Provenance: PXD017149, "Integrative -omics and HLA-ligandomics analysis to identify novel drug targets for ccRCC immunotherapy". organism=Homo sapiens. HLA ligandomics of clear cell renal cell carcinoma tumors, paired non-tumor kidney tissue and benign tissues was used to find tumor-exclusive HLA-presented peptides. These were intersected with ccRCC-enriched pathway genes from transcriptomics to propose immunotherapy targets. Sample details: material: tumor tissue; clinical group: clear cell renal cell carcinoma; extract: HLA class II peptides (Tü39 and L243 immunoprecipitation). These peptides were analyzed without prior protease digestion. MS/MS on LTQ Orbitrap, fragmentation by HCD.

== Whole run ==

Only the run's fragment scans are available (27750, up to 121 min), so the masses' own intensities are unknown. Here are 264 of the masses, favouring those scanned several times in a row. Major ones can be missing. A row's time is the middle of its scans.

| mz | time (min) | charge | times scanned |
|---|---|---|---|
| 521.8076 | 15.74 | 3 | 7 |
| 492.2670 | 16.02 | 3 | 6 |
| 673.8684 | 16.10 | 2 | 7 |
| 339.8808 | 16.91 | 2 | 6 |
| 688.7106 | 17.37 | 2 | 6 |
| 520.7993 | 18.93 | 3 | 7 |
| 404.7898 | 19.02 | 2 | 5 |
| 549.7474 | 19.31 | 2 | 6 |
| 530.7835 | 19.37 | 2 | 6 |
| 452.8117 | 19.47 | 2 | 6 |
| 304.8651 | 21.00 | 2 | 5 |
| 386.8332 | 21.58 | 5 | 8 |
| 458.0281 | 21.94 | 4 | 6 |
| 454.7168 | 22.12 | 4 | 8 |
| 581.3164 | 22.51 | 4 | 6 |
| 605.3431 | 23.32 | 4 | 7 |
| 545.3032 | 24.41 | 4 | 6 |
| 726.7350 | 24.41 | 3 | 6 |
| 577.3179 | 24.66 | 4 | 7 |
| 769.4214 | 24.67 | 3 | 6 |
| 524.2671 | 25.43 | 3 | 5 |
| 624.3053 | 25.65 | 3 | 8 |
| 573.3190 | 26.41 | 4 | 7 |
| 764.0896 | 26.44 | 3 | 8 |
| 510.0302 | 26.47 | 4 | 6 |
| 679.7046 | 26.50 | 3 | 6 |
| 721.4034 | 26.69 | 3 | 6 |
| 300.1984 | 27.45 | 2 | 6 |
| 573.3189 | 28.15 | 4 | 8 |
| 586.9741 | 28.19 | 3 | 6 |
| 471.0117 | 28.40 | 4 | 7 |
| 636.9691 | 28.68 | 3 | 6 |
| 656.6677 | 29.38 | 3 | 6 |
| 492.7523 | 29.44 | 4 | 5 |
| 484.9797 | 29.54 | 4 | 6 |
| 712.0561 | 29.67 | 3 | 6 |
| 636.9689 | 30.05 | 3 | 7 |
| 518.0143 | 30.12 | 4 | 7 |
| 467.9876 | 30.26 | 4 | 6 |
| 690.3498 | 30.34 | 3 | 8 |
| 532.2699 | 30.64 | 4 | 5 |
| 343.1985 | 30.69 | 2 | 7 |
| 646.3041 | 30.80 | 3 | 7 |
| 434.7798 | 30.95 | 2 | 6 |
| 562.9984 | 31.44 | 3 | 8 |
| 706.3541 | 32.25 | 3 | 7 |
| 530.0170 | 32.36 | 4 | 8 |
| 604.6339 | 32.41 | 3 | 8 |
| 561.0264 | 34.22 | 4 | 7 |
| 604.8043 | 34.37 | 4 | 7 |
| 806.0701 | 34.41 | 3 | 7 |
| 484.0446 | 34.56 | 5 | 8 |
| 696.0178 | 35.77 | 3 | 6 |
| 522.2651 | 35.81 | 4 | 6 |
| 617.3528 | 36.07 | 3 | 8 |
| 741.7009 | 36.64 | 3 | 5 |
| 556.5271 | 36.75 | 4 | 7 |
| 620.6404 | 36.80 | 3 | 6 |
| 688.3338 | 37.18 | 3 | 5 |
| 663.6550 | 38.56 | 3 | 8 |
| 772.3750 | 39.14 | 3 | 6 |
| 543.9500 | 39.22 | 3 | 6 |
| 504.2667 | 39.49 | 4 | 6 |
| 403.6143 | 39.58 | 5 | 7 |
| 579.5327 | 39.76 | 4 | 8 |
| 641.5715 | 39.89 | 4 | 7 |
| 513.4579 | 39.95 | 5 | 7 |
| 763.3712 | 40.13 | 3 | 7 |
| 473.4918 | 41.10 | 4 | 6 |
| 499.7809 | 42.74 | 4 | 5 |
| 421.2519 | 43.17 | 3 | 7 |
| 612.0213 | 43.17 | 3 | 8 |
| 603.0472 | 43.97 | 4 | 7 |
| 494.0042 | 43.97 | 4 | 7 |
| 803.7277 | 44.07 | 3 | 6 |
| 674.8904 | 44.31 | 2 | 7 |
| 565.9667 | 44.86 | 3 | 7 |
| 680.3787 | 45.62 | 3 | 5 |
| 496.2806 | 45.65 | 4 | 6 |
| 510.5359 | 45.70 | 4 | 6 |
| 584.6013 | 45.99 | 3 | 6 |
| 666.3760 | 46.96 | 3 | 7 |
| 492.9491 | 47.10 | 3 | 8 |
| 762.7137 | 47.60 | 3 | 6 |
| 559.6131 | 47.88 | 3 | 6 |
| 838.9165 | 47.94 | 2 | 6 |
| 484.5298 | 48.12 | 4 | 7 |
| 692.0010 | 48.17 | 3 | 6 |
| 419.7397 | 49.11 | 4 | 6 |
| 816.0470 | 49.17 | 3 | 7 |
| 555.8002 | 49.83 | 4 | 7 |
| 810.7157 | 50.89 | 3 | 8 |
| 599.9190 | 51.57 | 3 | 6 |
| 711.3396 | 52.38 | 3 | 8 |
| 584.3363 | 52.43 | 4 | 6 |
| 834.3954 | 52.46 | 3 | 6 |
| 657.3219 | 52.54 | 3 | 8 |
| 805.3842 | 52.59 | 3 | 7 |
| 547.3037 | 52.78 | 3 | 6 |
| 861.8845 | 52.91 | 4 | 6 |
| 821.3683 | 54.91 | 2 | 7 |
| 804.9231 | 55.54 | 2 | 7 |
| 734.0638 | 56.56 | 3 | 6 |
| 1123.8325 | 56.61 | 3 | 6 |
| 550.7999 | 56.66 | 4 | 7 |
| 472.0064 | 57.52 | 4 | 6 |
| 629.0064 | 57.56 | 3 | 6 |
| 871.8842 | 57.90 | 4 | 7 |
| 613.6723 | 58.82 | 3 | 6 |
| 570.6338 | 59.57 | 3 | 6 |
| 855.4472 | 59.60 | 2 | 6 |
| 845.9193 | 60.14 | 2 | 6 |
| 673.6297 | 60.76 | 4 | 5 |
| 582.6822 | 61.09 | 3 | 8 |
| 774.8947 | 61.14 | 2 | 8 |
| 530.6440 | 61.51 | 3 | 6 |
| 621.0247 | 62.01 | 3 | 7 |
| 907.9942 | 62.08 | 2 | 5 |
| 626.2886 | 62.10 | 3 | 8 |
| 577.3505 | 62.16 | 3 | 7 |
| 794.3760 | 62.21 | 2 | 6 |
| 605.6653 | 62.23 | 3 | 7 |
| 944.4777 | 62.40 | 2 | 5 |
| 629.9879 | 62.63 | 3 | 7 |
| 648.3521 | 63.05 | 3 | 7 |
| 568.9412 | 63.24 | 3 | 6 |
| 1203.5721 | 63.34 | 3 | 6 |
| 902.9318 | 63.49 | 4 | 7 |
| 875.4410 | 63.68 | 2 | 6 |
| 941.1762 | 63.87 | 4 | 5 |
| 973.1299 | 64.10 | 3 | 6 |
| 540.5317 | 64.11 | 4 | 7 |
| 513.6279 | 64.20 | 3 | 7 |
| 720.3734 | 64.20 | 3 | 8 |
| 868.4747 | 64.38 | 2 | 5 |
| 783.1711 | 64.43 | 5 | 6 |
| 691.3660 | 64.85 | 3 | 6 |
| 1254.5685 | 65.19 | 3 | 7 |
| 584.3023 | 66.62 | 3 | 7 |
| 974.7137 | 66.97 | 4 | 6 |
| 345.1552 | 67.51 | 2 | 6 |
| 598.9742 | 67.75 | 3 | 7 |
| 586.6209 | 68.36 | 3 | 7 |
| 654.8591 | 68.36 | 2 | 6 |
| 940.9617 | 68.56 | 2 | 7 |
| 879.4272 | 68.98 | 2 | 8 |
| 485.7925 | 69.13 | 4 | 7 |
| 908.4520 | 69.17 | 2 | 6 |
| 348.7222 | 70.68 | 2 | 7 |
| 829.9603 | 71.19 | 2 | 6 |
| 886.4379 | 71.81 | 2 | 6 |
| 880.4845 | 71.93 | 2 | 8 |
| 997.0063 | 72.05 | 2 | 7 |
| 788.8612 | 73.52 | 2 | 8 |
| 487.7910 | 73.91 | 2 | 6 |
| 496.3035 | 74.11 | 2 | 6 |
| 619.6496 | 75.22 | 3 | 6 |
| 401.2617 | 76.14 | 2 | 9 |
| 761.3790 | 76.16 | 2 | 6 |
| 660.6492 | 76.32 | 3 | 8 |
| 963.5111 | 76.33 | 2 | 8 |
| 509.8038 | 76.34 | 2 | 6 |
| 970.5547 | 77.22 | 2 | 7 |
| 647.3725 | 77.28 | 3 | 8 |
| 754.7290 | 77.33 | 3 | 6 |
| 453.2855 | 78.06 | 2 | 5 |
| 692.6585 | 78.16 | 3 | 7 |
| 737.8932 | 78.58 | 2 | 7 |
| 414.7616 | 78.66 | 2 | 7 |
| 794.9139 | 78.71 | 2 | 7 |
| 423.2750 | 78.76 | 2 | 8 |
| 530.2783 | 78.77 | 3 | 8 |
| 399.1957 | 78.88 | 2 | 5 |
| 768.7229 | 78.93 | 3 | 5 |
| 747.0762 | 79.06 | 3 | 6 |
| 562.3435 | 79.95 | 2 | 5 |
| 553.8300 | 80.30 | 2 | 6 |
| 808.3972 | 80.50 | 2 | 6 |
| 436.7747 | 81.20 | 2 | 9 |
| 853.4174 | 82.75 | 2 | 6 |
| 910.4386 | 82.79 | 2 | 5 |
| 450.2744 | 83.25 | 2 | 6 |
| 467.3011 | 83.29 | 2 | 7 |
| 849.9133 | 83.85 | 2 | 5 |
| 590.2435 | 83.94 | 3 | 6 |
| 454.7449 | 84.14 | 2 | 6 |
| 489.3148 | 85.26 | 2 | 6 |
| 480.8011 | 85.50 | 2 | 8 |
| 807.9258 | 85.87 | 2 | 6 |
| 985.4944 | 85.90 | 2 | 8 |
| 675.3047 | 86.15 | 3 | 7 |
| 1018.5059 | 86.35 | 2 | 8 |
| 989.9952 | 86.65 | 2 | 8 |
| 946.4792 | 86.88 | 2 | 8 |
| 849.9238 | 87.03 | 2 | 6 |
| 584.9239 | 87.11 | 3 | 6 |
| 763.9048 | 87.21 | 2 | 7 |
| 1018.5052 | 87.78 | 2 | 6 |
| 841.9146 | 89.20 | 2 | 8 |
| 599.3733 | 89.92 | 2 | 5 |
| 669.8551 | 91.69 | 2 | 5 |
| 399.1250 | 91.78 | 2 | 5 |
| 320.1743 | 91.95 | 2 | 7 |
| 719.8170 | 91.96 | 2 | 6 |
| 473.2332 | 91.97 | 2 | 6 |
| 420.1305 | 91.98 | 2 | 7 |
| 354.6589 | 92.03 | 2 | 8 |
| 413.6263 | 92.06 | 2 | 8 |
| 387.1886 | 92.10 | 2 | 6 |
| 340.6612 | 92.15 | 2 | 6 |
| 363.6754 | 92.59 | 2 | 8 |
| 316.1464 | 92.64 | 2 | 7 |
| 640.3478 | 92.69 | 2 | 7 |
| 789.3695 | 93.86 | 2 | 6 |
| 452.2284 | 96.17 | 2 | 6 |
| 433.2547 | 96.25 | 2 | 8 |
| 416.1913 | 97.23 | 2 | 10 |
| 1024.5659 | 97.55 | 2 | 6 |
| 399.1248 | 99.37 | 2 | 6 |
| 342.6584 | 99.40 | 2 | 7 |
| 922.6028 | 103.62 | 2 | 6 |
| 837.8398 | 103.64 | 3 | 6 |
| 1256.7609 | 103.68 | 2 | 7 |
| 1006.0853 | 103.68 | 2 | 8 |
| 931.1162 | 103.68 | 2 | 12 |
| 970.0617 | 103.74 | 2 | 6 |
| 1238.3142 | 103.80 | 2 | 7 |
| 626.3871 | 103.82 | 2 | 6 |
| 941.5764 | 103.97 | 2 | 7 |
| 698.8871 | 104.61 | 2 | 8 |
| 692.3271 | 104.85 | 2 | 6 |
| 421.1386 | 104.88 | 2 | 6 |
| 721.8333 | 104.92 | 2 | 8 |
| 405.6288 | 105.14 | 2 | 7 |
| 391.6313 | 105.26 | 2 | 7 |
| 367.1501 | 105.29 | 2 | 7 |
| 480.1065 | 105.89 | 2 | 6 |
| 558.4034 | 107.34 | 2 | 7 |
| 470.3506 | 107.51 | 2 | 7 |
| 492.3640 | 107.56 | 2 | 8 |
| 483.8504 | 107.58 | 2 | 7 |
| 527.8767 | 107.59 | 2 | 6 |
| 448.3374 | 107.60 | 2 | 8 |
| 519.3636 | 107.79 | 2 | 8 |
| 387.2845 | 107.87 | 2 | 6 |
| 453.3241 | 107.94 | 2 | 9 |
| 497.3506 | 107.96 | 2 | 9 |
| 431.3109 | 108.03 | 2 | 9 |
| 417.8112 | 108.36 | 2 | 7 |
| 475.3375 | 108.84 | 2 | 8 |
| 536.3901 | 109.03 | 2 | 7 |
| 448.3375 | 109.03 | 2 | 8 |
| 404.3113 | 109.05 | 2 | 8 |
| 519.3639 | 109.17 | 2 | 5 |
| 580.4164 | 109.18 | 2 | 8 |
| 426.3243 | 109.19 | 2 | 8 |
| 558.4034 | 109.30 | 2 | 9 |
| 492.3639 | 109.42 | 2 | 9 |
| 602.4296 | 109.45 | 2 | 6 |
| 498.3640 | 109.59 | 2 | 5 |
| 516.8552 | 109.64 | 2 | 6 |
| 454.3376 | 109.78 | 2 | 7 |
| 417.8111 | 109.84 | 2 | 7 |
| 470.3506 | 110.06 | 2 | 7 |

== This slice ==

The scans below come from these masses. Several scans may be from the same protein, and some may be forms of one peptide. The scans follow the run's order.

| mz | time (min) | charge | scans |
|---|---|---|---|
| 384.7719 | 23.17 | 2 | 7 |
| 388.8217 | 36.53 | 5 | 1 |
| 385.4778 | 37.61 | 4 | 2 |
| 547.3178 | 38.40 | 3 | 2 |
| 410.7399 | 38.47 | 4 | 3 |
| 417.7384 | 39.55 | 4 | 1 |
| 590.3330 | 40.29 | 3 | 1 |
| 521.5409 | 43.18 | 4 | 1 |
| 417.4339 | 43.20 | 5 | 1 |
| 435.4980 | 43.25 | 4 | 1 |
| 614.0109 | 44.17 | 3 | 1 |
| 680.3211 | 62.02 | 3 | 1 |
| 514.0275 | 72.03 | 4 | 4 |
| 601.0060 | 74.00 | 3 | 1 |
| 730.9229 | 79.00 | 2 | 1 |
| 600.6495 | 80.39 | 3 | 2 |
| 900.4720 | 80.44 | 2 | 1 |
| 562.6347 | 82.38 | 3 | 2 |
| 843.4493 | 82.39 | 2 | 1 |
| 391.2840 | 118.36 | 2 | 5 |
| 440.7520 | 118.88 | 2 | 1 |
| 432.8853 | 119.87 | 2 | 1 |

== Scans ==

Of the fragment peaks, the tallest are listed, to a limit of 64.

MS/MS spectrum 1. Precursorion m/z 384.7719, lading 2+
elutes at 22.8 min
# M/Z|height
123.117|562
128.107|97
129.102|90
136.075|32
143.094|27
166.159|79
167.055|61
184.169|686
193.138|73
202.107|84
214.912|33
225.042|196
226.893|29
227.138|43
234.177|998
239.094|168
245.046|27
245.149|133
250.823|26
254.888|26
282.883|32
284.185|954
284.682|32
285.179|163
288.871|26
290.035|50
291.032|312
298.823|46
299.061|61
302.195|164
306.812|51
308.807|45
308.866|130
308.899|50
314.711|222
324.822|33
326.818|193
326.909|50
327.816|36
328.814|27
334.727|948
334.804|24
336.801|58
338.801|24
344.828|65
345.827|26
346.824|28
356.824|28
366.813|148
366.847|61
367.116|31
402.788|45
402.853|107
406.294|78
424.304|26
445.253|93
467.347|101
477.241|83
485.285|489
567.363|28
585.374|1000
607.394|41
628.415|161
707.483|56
Likeliest peptide: unassigned

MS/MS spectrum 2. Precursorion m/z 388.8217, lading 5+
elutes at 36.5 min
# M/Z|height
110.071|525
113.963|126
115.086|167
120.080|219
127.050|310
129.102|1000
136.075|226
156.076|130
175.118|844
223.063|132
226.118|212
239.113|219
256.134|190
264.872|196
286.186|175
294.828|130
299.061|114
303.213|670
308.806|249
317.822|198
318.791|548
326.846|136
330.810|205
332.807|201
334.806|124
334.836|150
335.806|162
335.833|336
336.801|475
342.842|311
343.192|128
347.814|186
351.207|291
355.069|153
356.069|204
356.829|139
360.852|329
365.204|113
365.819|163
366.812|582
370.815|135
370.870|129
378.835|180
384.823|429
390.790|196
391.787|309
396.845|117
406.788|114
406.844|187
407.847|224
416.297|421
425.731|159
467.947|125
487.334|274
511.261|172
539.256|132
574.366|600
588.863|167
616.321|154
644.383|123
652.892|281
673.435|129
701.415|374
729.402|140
Likeliest peptide: GDKTHPQFRSIVSALKR
Conf.: 99%
From: Complement C5 (C5, P01031)
Peak annotations:
mz,ion
110.071,immonium H
120.080,immonium F
175.118,y1
286.186,y2-NH3
303.213,y2
416.297,y3
467.947,y12^3
487.334,y4
511.261,a5
539.256,b5
574.366,y5
588.863,y10^2
616.321,int. PQFRS
644.383,y11-NH3^2
652.892,y11^2
673.435,y6
701.415,y12^2
729.402,int. PQFRSI

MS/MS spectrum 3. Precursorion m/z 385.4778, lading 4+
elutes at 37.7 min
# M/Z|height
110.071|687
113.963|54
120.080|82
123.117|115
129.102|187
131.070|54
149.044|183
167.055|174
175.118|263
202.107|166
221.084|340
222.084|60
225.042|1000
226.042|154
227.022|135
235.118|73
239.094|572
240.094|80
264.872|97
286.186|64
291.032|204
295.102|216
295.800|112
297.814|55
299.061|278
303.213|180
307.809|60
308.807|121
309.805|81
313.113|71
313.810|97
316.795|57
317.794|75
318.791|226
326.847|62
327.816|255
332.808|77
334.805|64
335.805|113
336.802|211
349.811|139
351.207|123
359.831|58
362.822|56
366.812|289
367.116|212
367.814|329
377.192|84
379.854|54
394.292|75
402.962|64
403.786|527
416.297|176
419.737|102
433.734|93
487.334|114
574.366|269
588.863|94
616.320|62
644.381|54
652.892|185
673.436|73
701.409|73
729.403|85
Against scan 2, the neutral mass is about 401.19 Da lighter. The peaks in common include scan 2's y1, y2, y3, y4, y5, y6, y10^2 and y11^2.
Likeliest peptide: HPQFRSIVSALKR
Conf.: 99%
From: Complement C5 (C5, P01031)
Peak annotations:
mz,ion
110.071,immonium H
120.080,immonium F
175.118,y1
235.118,b2
286.186,y2-NH3
303.213,y2
377.192,b6^2
416.297,y3
433.734,b7^2
487.334,y4
574.366,y5
588.863,y10^2
616.320,int. PQFRS
644.381,y11-NH3^2
652.892,y11^2
673.436,y6
729.403,int. PQFRSI

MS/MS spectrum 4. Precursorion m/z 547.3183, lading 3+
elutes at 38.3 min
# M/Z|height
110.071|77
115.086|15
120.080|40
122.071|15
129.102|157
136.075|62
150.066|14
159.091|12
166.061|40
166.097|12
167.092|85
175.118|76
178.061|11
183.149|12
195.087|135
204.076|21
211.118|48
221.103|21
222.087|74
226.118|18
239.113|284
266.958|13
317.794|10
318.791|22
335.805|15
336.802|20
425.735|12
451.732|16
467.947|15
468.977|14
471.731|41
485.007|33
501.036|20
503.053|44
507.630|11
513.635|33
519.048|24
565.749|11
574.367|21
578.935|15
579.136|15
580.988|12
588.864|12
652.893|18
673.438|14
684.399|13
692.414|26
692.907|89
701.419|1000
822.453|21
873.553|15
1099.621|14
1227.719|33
Relative to scan 3, the neutral mass is about 101.05 Da heavier. Shared peaks include scan 3's y1, y5, y6, y10^2 and y11^2.
Likeliest peptide: THPQFRSIVSALKR
Conf.: 99%
From: Complement C5 (C5, P01031)
Peak annotations:
mz,ion
110.071,immonium H
120.080,immonium F
175.118,y1
211.118,a2
221.103,b2-H2O
226.118,int. PQ
239.113,b2
467.947,y12^3
513.635,y13^3
574.367,y5
588.864,y10^2
652.893,y11^2
673.438,y6
692.414,y12-H2O^2
692.907,y12-NH3^2
701.419,y12^2
873.553,y8

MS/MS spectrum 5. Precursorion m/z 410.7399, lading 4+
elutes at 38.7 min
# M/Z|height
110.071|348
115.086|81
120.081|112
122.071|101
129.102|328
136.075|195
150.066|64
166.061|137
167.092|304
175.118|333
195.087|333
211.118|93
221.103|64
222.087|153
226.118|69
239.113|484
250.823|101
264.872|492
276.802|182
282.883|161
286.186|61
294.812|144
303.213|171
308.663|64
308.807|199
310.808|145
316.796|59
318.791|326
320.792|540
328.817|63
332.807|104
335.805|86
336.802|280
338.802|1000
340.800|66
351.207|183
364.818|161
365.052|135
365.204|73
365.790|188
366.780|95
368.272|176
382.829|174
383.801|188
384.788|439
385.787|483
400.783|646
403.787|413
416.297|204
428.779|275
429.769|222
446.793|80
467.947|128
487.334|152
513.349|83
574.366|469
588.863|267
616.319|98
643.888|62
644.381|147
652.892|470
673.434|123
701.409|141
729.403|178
Same neutral mass as scan 4, in a different charge state and at about the same time. Recurring here: that scan's b2, y1, y5, y6, y10^2, y11^2 and y12^3.
Likeliest peptide: THPQFRSIVSALKR
Conf.: 99%
From: Complement C5 (C5, P01031)
Peak annotations:
mz,ion
110.071,immonium H
120.081,immonium F
175.118,y1
211.118,a2
221.103,b2-H2O
239.113,b2
286.186,y2-NH3
303.213,y2
416.297,y3
467.947,y12^3
487.334,y4
574.366,y5
588.863,y10^2
616.319,int. PQFRS
643.888,y11-H2O^2
644.381,y11-NH3^2
652.892,y11^2
673.434,y6
729.403,int. PQFRSI

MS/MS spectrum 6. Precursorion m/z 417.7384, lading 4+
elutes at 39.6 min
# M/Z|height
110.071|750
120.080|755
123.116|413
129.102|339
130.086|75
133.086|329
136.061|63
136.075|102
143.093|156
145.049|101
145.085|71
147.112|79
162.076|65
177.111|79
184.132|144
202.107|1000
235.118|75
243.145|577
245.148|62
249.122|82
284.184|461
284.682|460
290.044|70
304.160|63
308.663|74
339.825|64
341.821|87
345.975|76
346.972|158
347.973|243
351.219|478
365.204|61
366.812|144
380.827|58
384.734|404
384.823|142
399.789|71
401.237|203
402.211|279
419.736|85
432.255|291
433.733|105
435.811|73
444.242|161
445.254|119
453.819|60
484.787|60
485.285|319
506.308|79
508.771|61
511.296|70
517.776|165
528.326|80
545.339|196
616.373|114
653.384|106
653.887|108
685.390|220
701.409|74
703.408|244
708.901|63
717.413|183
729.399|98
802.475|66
Against scan 3, the neutral mass is about 129.04 Da heavier. Recurring here: that scan's b2 and b7^2. Shifted by that mass: that scan's y1 to 304.160 (y2 here), y2 to 432.255 (y3 here), y3 to 545.339 (y4 here), y4 to 616.373 (y5 here), y5 to 703.408 (y6 here).
Likeliest peptide: HPQFRSIVSALKRE
Conf.: 99%
From: Complement C5 (C5, P01031)
Peak annotations:
mz,ion
110.071,immonium H
120.080,immonium F
235.118,b2
304.160,y2
432.255,y3
433.733,b7^2
517.776,b9-H2O^2
545.339,y4
616.373,y5
653.384,y11^2
653.887,y11^2 iso1
703.408,y6
708.901,y12-NH3^2
717.413,y12^2
729.399,int. PQFRSI
802.475,y7

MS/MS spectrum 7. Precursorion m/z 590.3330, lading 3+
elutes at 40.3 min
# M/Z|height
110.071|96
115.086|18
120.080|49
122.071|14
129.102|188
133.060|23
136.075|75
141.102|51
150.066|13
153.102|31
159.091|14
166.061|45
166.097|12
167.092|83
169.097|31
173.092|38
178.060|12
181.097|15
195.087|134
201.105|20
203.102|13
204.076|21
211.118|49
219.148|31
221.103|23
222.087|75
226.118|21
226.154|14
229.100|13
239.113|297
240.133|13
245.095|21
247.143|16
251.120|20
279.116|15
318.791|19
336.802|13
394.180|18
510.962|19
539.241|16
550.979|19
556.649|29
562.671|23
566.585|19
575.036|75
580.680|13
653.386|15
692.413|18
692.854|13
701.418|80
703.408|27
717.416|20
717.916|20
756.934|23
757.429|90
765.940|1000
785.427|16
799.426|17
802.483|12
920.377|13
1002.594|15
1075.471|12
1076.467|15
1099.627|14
Relative to scan 6, the neutral mass is about 101.05 Da heavier. Recurring here: scan 6's y6, y7, y11^2 and y12^2.
Likeliest peptide: THPQFRSIVSALKRE
Conf.: 90%
From: Complement C5 (C5, P01031)
Peak annotations:
mz,ion
110.071,immonium H
120.080,immonium F
211.118,a2
221.103,b2-H2O
226.118,int. PQ
239.113,b2
510.962,y13^3
556.649,y14^3
653.386,y11^2
703.408,y6
717.416,y12^2
717.916,y12^2 iso1
756.934,y13-H2O^2
757.429,y13-NH3^2
765.940,y13^2
802.483,y7
1002.594,y9

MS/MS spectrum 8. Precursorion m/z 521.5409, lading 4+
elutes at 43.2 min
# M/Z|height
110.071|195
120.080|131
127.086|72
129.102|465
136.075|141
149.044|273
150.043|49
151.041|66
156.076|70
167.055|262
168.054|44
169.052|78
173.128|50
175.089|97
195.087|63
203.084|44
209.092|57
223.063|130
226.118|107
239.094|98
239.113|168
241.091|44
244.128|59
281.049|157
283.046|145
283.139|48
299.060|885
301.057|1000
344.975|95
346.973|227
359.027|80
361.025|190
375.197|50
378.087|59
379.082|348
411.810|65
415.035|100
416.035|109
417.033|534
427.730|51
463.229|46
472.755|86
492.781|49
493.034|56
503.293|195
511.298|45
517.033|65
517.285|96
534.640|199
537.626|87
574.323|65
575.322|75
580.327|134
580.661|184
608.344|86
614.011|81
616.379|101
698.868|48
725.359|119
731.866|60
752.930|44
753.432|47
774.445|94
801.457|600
Likeliest peptide: DKTHPQFRSIVSALKREA
Conf.: 99%
From: Complement C5 (C5, P01031)
Peak annotations:
mz,ion
110.071,immonium H
120.080,immonium F
226.118,b2-H2O
244.128,b2
375.197,y3
492.781,y17^4
493.034,y17^4 iso1
503.293,y4
517.033,parent-H2O^4
517.285,parent-NH3^4
534.640,y14^3
580.327,y15^3
580.661,y15^3 iso1
614.011,y16^3
616.379,y5
698.868,b12^2
752.930,y13^2
753.432,y13^2 iso1
774.445,y7
801.457,y14^2

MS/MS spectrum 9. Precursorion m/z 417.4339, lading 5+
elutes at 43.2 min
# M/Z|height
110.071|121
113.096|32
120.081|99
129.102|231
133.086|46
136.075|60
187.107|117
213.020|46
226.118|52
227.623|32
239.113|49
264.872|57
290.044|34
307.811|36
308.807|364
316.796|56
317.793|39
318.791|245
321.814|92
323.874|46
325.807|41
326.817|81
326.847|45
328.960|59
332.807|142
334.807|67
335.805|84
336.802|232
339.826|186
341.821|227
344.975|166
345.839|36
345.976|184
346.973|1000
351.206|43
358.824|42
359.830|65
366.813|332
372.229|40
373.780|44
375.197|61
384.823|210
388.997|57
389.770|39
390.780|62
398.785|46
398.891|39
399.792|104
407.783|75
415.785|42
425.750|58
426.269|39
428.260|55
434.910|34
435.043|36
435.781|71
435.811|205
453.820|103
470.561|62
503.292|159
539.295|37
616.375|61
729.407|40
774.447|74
Same neutral mass as scan 8, in a different charge state and at about the same time. The peaks in common include that scan's y3, y4, y5 and y7.
Likeliest peptide: DKTHPQFRSIVSALKREA
Conf.: 60%
From: Complement C5 (C5, P01031), if the peptide is right
Peak annotations:
mz,ion
110.071,immonium H
120.081,immonium F
226.118,b2-H2O
375.197,y3
428.260,y8-H2O^2
503.292,y4
616.375,y5
774.447,y7

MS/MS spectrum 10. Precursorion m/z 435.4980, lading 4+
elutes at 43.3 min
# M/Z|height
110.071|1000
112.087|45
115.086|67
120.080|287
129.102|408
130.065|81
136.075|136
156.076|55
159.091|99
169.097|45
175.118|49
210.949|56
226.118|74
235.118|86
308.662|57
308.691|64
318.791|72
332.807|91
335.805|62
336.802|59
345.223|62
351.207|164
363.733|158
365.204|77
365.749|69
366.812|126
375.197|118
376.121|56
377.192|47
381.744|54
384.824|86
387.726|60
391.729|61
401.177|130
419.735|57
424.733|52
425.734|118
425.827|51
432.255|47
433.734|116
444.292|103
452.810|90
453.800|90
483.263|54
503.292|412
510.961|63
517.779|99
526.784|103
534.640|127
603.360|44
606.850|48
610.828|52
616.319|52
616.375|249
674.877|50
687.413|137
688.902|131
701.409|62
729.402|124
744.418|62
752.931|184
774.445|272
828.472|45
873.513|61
Compared with scan 6, the neutral mass is about 71.04 Da heavier. The peaks in common include scan 6's b2 and b7^2. Moved by the same mass: that scan's y2 to 375.197 (y3 here), y3 to 503.292 (y4 here), y4 to 616.375 (y5 here), y5 to 687.413 (y6 here), y6 to 774.445 (y7 here).
Likeliest peptide: HPQFRSIVSALKREA
Conf.: 99%
From: Complement C5 (C5, P01031)
Peak annotations:
mz,ion
110.071,immonium H
112.087,immonium R-NH3
120.080,immonium F
226.118,int. PQ
235.118,b2
308.691,y5^2
375.197,y3
377.192,b6^2
387.726,y7^2
424.733,b7-H2O^2
433.734,b7^2
483.263,b8^2
503.292,y4
517.779,b9-H2O^2
526.784,b9^2
534.640,y14^3
606.850,y11-NH3^2
616.319,int. PQFRS
616.375,y5
687.413,y6
688.902,y12^2
729.402,int. PQFRSI
744.418,y13-NH3^2
752.931,y13^2
774.445,y7
873.513,y8

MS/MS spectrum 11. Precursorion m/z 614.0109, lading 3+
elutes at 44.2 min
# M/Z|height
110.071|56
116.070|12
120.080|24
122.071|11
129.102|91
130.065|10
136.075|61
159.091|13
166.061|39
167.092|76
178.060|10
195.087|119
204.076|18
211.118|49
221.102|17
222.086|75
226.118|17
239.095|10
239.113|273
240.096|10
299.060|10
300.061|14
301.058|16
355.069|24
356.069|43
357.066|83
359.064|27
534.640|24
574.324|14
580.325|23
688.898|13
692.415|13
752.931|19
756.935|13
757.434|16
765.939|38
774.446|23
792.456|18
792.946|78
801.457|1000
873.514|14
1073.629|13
Relative to scan 7, the neutral mass is about 71.03 Da heavier. Recurring here: that scan's b2. Moved by the same mass, divided by the ion's charge: scan 7's y6 to 774.446 (y7 here), y7 to 873.514 (y8 here), y9 to 1073.629 (y10 here), y11^2 to 688.898 (y12^2 here), y12^2 to 752.931 (y13^2 here).
Likeliest peptide: THPQFRSIVSALKREA
Conf.: 90%
From: Complement C5 (C5, P01031)
Peak annotations:
mz,ion
110.071,immonium H
120.080,immonium F
211.118,a2
221.102,b2-H2O
226.118,int. PQ
239.113,b2
534.640,y14^3
580.325,y15^3
688.898,y12^2
752.931,y13^2
774.446,y7
792.456,y14-H2O^2
792.946,y14-NH3^2
801.457,y14^2
873.514,y8
1073.629,y10

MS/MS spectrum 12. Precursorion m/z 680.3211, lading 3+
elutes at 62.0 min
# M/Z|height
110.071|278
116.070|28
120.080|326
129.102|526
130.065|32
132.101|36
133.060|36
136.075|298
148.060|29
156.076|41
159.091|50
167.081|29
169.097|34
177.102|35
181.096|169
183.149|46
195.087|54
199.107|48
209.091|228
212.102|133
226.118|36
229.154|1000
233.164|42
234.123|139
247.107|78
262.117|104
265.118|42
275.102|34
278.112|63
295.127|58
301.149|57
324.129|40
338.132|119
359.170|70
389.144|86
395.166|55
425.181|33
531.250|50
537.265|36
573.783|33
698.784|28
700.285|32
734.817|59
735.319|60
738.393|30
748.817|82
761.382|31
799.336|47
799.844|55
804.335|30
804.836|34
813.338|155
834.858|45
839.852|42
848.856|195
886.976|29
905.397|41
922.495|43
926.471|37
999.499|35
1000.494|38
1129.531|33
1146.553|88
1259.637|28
Likeliest peptide: EPEYNFIGYKNFKNFE
Conf.: 90%
From: Complement C5 (C5, P01031)
Peak annotations:
mz,ion
120.080,immonium F
136.075,immonium Y
148.060,y1
199.107,a2
209.091,b2-H2O
295.127,y2
338.132,b3-H2O
425.181,int. YNF
537.265,y4
573.783,y9^2
926.471,y7
1129.531,y9-NH3
1146.553,y9
1259.637,y10

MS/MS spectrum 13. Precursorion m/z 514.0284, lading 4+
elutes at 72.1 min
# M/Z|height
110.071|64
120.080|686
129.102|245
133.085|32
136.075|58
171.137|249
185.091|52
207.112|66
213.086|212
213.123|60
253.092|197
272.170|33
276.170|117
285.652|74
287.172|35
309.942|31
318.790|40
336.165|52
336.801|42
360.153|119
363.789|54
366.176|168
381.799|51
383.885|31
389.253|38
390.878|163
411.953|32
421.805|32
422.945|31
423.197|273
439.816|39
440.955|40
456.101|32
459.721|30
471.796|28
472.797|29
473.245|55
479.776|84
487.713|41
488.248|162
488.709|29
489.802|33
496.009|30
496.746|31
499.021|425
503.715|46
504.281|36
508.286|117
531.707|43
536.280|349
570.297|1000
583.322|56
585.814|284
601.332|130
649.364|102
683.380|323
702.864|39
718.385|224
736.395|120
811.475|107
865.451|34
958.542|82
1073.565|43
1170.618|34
Likeliest peptide: DHIGIISFPDFKIPSNPR
Conf.: 99%
From: Complement C5 (C5, P01031)
Peak annotations:
mz,ion
110.071,immonium H
120.080,immonium F
185.091,int. PS
213.086,int. PD
253.092,b2
272.170,y2
276.170,int. FK
285.652,y5^2
360.153,int. FPD
366.176,b3
389.253,int. FKI
390.878,y10^3
423.197,b4
473.245,y4
479.776,y8^2
488.248,int. PDFK
504.281,int. DFKI
508.286,a5
536.280,b5
570.297,y5
585.814,y10^2
601.332,int. PDFKI
649.364,b6
683.380,y6
702.864,y12^2
718.385,b7-H2O
736.395,b7
811.475,y7
865.451,b8-H2O
958.542,y8
1073.565,y9
1170.618,y10

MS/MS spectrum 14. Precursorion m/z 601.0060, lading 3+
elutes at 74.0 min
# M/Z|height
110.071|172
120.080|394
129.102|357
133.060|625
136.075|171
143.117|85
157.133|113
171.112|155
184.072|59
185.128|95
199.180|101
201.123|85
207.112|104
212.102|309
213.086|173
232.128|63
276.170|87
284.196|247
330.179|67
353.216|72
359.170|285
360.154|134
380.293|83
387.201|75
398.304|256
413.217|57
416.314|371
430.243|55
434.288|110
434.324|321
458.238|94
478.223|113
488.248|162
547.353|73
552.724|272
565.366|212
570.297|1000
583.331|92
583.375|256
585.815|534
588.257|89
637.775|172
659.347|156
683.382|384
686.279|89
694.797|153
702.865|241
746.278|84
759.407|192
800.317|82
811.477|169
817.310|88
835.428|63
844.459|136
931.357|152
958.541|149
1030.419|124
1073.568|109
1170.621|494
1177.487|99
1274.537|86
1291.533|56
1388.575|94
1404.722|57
Compared with scan 13, this peptide measures about 252.09 Da lighter. The peaks in common include that scan's y5, y6, y7, y8, y9, y10, y10^2 and y12^2. Moved by the same mass: that scan's b4 to 171.112 (b2 here), b5 to 284.196 (b3 here).
Likeliest peptide: IGIISFPDFKIPSNPR
Conf.: 99%
From: Complement C5 (C5, P01031)
Peak annotations:
mz,ion
120.080,immonium F
143.117,a2
171.112,b2
284.196,b3
360.154,int. FPD
488.248,int. PDFK
570.297,y5
585.815,y10^2
659.347,y11^2
683.382,y6
702.865,y12^2
759.407,y13^2
811.477,y7
844.459,y15^2
958.541,y8
1073.568,y9
1170.621,y10
1404.722,y12

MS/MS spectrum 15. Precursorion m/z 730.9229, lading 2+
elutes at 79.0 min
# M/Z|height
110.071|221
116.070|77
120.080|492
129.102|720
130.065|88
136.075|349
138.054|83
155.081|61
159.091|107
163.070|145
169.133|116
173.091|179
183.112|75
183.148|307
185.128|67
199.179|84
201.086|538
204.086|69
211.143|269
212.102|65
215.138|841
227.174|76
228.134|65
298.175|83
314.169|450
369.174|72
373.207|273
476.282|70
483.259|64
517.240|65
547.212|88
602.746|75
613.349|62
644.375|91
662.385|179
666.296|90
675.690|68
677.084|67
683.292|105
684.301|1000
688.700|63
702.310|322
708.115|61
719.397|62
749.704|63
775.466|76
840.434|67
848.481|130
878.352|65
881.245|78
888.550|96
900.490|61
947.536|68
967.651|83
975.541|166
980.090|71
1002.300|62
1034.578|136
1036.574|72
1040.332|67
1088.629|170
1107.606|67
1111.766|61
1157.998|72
Likeliest peptide: AELISVSKFLPISG
Conf.: 99%
From: Scavenger receptor cysteine-rich type 1 protein M130 (CD163, Q86VB7)
Peak annotations:
mz,ion
120.080,immonium F
163.070,y2
173.091,a2
201.086,b2
298.175,int. PIS
314.169,b3
373.207,y4
476.282,int. SKFL
613.349,b6
848.481,y8
947.536,y9
975.541,b9
1034.578,y10
1088.629,b10

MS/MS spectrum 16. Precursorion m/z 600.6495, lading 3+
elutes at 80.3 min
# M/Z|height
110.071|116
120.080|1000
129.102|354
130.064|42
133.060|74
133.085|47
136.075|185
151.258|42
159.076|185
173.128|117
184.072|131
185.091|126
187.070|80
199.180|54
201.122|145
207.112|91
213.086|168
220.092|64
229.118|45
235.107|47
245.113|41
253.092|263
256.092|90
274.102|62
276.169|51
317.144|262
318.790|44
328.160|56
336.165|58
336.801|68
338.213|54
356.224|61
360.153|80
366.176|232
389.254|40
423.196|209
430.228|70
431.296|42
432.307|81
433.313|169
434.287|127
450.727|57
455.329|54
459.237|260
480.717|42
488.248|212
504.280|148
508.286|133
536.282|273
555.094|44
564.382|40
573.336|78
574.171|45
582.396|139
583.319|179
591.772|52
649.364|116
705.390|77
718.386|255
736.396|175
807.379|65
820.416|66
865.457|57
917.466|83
Compared with scan 13, this peptide measures about 253.16 Da lighter. Shared peaks include that scan's b2, b3, b4, b5, b6 and b7. Moved by the same mass: scan 13's y4 to 220.092 (y2 here), y5 to 317.144 (y3 here), y6 to 430.228 (y4 here), y8 to 705.390 (y6 here), y9 to 820.416 (y7 here).
Likeliest peptide: DHIGIISFPDFKIPSN
Conf.: 99%
From: Complement C5 (C5, P01031)
Peak annotations:
mz,ion
110.071,immonium H
120.080,immonium F
133.060,y1
173.128,int. IS-CO
185.091,int. PS
201.122,int. IS
207.112,int. SF-CO
213.086,int. PD
220.092,y2
235.107,int. SF
253.092,b2
276.169,int. FK
317.144,y3
360.153,int. FPD
366.176,b3
389.254,int. FKI
423.196,b4
430.228,y4
450.727,y8-NH3^2
459.237,y8^2
488.248,int. PDFK
504.280,int. DFKI
508.286,a5
536.282,b5
649.364,b6
705.390,y6
718.386,b7-H2O
736.396,b7
820.416,y7
865.457,b8-H2O
917.466,y8

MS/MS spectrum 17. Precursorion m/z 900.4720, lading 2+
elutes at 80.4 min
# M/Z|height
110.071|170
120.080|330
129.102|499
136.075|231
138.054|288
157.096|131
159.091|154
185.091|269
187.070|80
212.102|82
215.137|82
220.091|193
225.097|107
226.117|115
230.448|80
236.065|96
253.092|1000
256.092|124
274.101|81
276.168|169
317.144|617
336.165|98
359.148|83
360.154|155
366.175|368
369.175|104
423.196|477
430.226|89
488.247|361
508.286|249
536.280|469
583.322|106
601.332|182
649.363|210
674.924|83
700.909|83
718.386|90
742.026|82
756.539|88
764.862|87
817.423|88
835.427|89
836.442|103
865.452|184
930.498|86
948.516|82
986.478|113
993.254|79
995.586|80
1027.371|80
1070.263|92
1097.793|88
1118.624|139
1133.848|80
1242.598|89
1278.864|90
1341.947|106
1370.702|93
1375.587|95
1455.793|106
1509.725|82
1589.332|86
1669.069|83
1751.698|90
Same neutral mass as scan 16, in a different charge state and at about the same time. Shared peaks include scan 16's b2, b3, b4, b5, b6, y2, y3 and y4.
Likeliest peptide: DHIGIISFPDFKIPSN
Conf.: 99%
From: Complement C5 (C5, P01031)
Peak annotations:
mz,ion
110.071,immonium H
120.080,immonium F
157.096,int. PS-CO
185.091,int. PS
220.091,y2
225.097,a2
253.092,b2
276.168,int. FK
317.144,y3
360.154,int. FPD
366.175,b3
423.196,b4
430.226,y4
488.247,int. PDFK
508.286,a5
536.280,b5
601.332,int. PDFKI
649.363,b6
718.386,b7-H2O
865.452,b8-H2O
1242.598,b11
1370.702,b12

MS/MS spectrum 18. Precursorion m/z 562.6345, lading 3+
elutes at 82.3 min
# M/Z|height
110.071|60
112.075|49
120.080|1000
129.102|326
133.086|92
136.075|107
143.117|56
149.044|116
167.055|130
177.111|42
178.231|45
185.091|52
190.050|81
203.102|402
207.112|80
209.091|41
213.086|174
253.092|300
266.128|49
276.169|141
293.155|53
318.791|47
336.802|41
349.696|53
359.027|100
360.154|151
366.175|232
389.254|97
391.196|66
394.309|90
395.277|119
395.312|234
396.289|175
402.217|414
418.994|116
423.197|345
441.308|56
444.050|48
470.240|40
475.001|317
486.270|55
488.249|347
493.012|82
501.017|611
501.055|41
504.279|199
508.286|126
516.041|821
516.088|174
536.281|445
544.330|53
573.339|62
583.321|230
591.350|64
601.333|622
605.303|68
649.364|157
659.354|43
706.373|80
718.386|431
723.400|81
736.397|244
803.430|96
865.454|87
Compared with scan 16, the neutral mass is about 114.04 Da lighter. The peaks in common include scan 16's b2, b3, b4, b5, b6 and b7. Shifted by that mass, divided by the ion's charge: that scan's y3 to 203.102 (y2 here), y6 to 591.350 (y5 here), y7 to 706.373 (y6 here), y8 to 803.430 (y7 here), y8^2 to 402.217 (y7^2 here).
Likeliest peptide: DHIGIISFPDFKIPS
Conf.: 99%
From: Complement C5 (C5, P01031)
Peak annotations:
mz,ion
110.071,immonium H
120.080,immonium F
185.091,y2-H2O
203.102,y2
253.092,b2
360.154,int. FPD
366.175,b3
389.254,int. FKI
391.196,int. DFK
402.217,y7^2
423.197,b4
488.249,int. PDFK
504.279,int. DFKI
508.286,a5
536.281,b5
573.339,y5-H2O
591.350,y5
601.333,int. PDFKI
649.364,b6
706.373,y6
718.386,b7-H2O
736.397,b7
803.430,y7
865.454,b8-H2O

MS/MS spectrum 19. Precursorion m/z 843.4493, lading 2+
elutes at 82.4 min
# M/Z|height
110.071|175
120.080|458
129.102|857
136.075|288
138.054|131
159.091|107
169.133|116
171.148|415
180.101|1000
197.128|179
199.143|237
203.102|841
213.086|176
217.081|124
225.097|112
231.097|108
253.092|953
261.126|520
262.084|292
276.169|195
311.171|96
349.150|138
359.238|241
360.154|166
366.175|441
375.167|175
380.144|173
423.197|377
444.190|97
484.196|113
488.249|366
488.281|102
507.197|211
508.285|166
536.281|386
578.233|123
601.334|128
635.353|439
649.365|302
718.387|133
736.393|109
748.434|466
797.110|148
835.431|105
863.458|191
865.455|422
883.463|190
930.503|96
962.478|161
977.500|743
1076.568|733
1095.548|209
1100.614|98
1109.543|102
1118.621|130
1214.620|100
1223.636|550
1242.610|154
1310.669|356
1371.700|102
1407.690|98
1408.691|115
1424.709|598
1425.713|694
Same neutral mass as scan 18, in a different charge state and at about the same time. Recurring here: that scan's b2, b3, b4, b5, b6, b7 and y2.
Likeliest peptide: DHIGIISFPDFKIPS
Conf.: 99%
From: Complement C5 (C5, P01031)
Peak annotations:
mz,ion
110.071,immonium H
120.080,immonium F
203.102,y2
225.097,a2
253.092,b2
360.154,int. FPD
366.175,b3
423.197,b4
488.249,int. PDFK
508.285,a5
536.281,b5
601.334,int. PDFKI
649.365,b6
718.387,b7-H2O
736.393,b7
865.455,b8-H2O
883.463,b8
1095.548,b10
1214.620,a11
1242.610,b11
Further peaks fit a co-eluting peptide: IM[Oxidation]NSFVNDIFERIA, 2+, precursor 842.92. Ions: b2 261.126, y3 359.238, b3 375.167, y4 488.281, y5 635.353, y6 748.434, y7 863.458, y8 977.500, y9 1076.568, y10 1223.636, y11 1310.669, y12 1424.709

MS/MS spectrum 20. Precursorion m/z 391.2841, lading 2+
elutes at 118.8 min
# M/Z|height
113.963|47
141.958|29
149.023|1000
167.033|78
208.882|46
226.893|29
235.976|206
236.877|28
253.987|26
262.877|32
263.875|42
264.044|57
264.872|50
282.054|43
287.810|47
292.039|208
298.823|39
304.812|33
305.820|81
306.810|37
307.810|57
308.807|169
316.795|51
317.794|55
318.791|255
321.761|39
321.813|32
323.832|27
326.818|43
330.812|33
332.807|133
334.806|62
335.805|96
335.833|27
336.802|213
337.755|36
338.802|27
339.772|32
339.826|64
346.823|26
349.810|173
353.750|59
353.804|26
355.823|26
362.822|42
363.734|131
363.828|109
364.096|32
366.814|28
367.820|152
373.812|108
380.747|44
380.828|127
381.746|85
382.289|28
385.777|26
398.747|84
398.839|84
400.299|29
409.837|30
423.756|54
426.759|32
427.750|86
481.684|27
Likeliest peptide: not identified

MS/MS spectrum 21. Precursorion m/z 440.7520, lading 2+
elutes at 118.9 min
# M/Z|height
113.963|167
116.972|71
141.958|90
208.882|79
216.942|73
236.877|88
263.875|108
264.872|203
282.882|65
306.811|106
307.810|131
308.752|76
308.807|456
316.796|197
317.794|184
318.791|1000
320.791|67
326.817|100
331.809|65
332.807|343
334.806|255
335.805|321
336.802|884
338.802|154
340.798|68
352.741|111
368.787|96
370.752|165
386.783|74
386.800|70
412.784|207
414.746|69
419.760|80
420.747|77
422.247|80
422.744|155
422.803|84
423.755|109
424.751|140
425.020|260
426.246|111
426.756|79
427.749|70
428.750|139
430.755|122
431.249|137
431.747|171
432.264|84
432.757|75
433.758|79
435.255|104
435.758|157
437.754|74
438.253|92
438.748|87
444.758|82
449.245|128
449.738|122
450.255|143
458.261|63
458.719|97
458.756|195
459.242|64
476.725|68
Likeliest peptide: unidentified

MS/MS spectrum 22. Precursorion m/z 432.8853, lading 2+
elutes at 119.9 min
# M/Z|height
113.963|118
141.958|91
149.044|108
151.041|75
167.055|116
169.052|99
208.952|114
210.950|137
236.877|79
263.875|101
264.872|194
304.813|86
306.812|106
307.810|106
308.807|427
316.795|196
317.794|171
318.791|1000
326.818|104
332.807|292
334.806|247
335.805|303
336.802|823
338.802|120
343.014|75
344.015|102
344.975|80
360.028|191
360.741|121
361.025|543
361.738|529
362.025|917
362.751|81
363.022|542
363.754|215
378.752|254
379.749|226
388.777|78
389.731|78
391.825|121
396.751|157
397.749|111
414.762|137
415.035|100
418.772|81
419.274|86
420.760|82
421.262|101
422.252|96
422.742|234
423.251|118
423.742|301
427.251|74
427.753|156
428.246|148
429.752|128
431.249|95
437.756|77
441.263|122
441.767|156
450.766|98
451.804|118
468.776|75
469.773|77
Likeliest peptide: not identified

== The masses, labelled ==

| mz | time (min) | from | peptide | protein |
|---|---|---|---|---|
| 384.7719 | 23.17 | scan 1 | unassigned | - |
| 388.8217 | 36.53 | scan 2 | GDKTHPQFRSIVSALKR | C5 |
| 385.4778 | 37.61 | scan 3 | HPQFRSIVSALKR | C5 |
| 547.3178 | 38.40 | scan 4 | THPQFRSIVSALKR | C5 |
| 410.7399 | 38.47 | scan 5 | THPQFRSIVSALKR | C5 |
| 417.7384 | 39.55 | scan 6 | HPQFRSIVSALKRE | C5 |
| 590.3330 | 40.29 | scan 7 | THPQFRSIVSALKRE | C5 |
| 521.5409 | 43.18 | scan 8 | DKTHPQFRSIVSALKREA | C5 |
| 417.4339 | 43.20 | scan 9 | DKTHPQFRSIVSALKREA (uncertain) | C5, if the peptide is right |
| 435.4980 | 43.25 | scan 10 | HPQFRSIVSALKREA | C5 |
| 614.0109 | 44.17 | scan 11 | THPQFRSIVSALKREA | C5 |
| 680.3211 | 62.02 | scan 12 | EPEYNFIGYKNFKNFE | C5 |
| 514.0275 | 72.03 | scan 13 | DHIGIISFPDFKIPSNPR | C5 |
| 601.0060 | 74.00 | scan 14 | IGIISFPDFKIPSNPR | C5 |
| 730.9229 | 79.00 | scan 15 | AELISVSKFLPISG | CD163 |
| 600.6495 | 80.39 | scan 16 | DHIGIISFPDFKIPSN | C5 |
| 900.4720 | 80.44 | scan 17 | DHIGIISFPDFKIPSN | C5 |
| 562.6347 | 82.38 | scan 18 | DHIGIISFPDFKIPS | C5 |
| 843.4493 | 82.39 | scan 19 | DHIGIISFPDFKIPS | C5 |
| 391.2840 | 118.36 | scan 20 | unassigned | - |
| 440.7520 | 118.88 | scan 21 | unassigned | - |
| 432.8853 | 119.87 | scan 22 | unassigned | - |

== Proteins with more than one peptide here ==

- Scans 2, 3, 4, 5, 6, 7, 8, 10, 11, 12, 13, 14, 16, 17, 18 and 19: 13 peptides of Complement C5 (C5, P01031). These scans cover residues 178-195, 232-247 and 1198-1216 of its 1676 residues. Scan 9 may belong here too.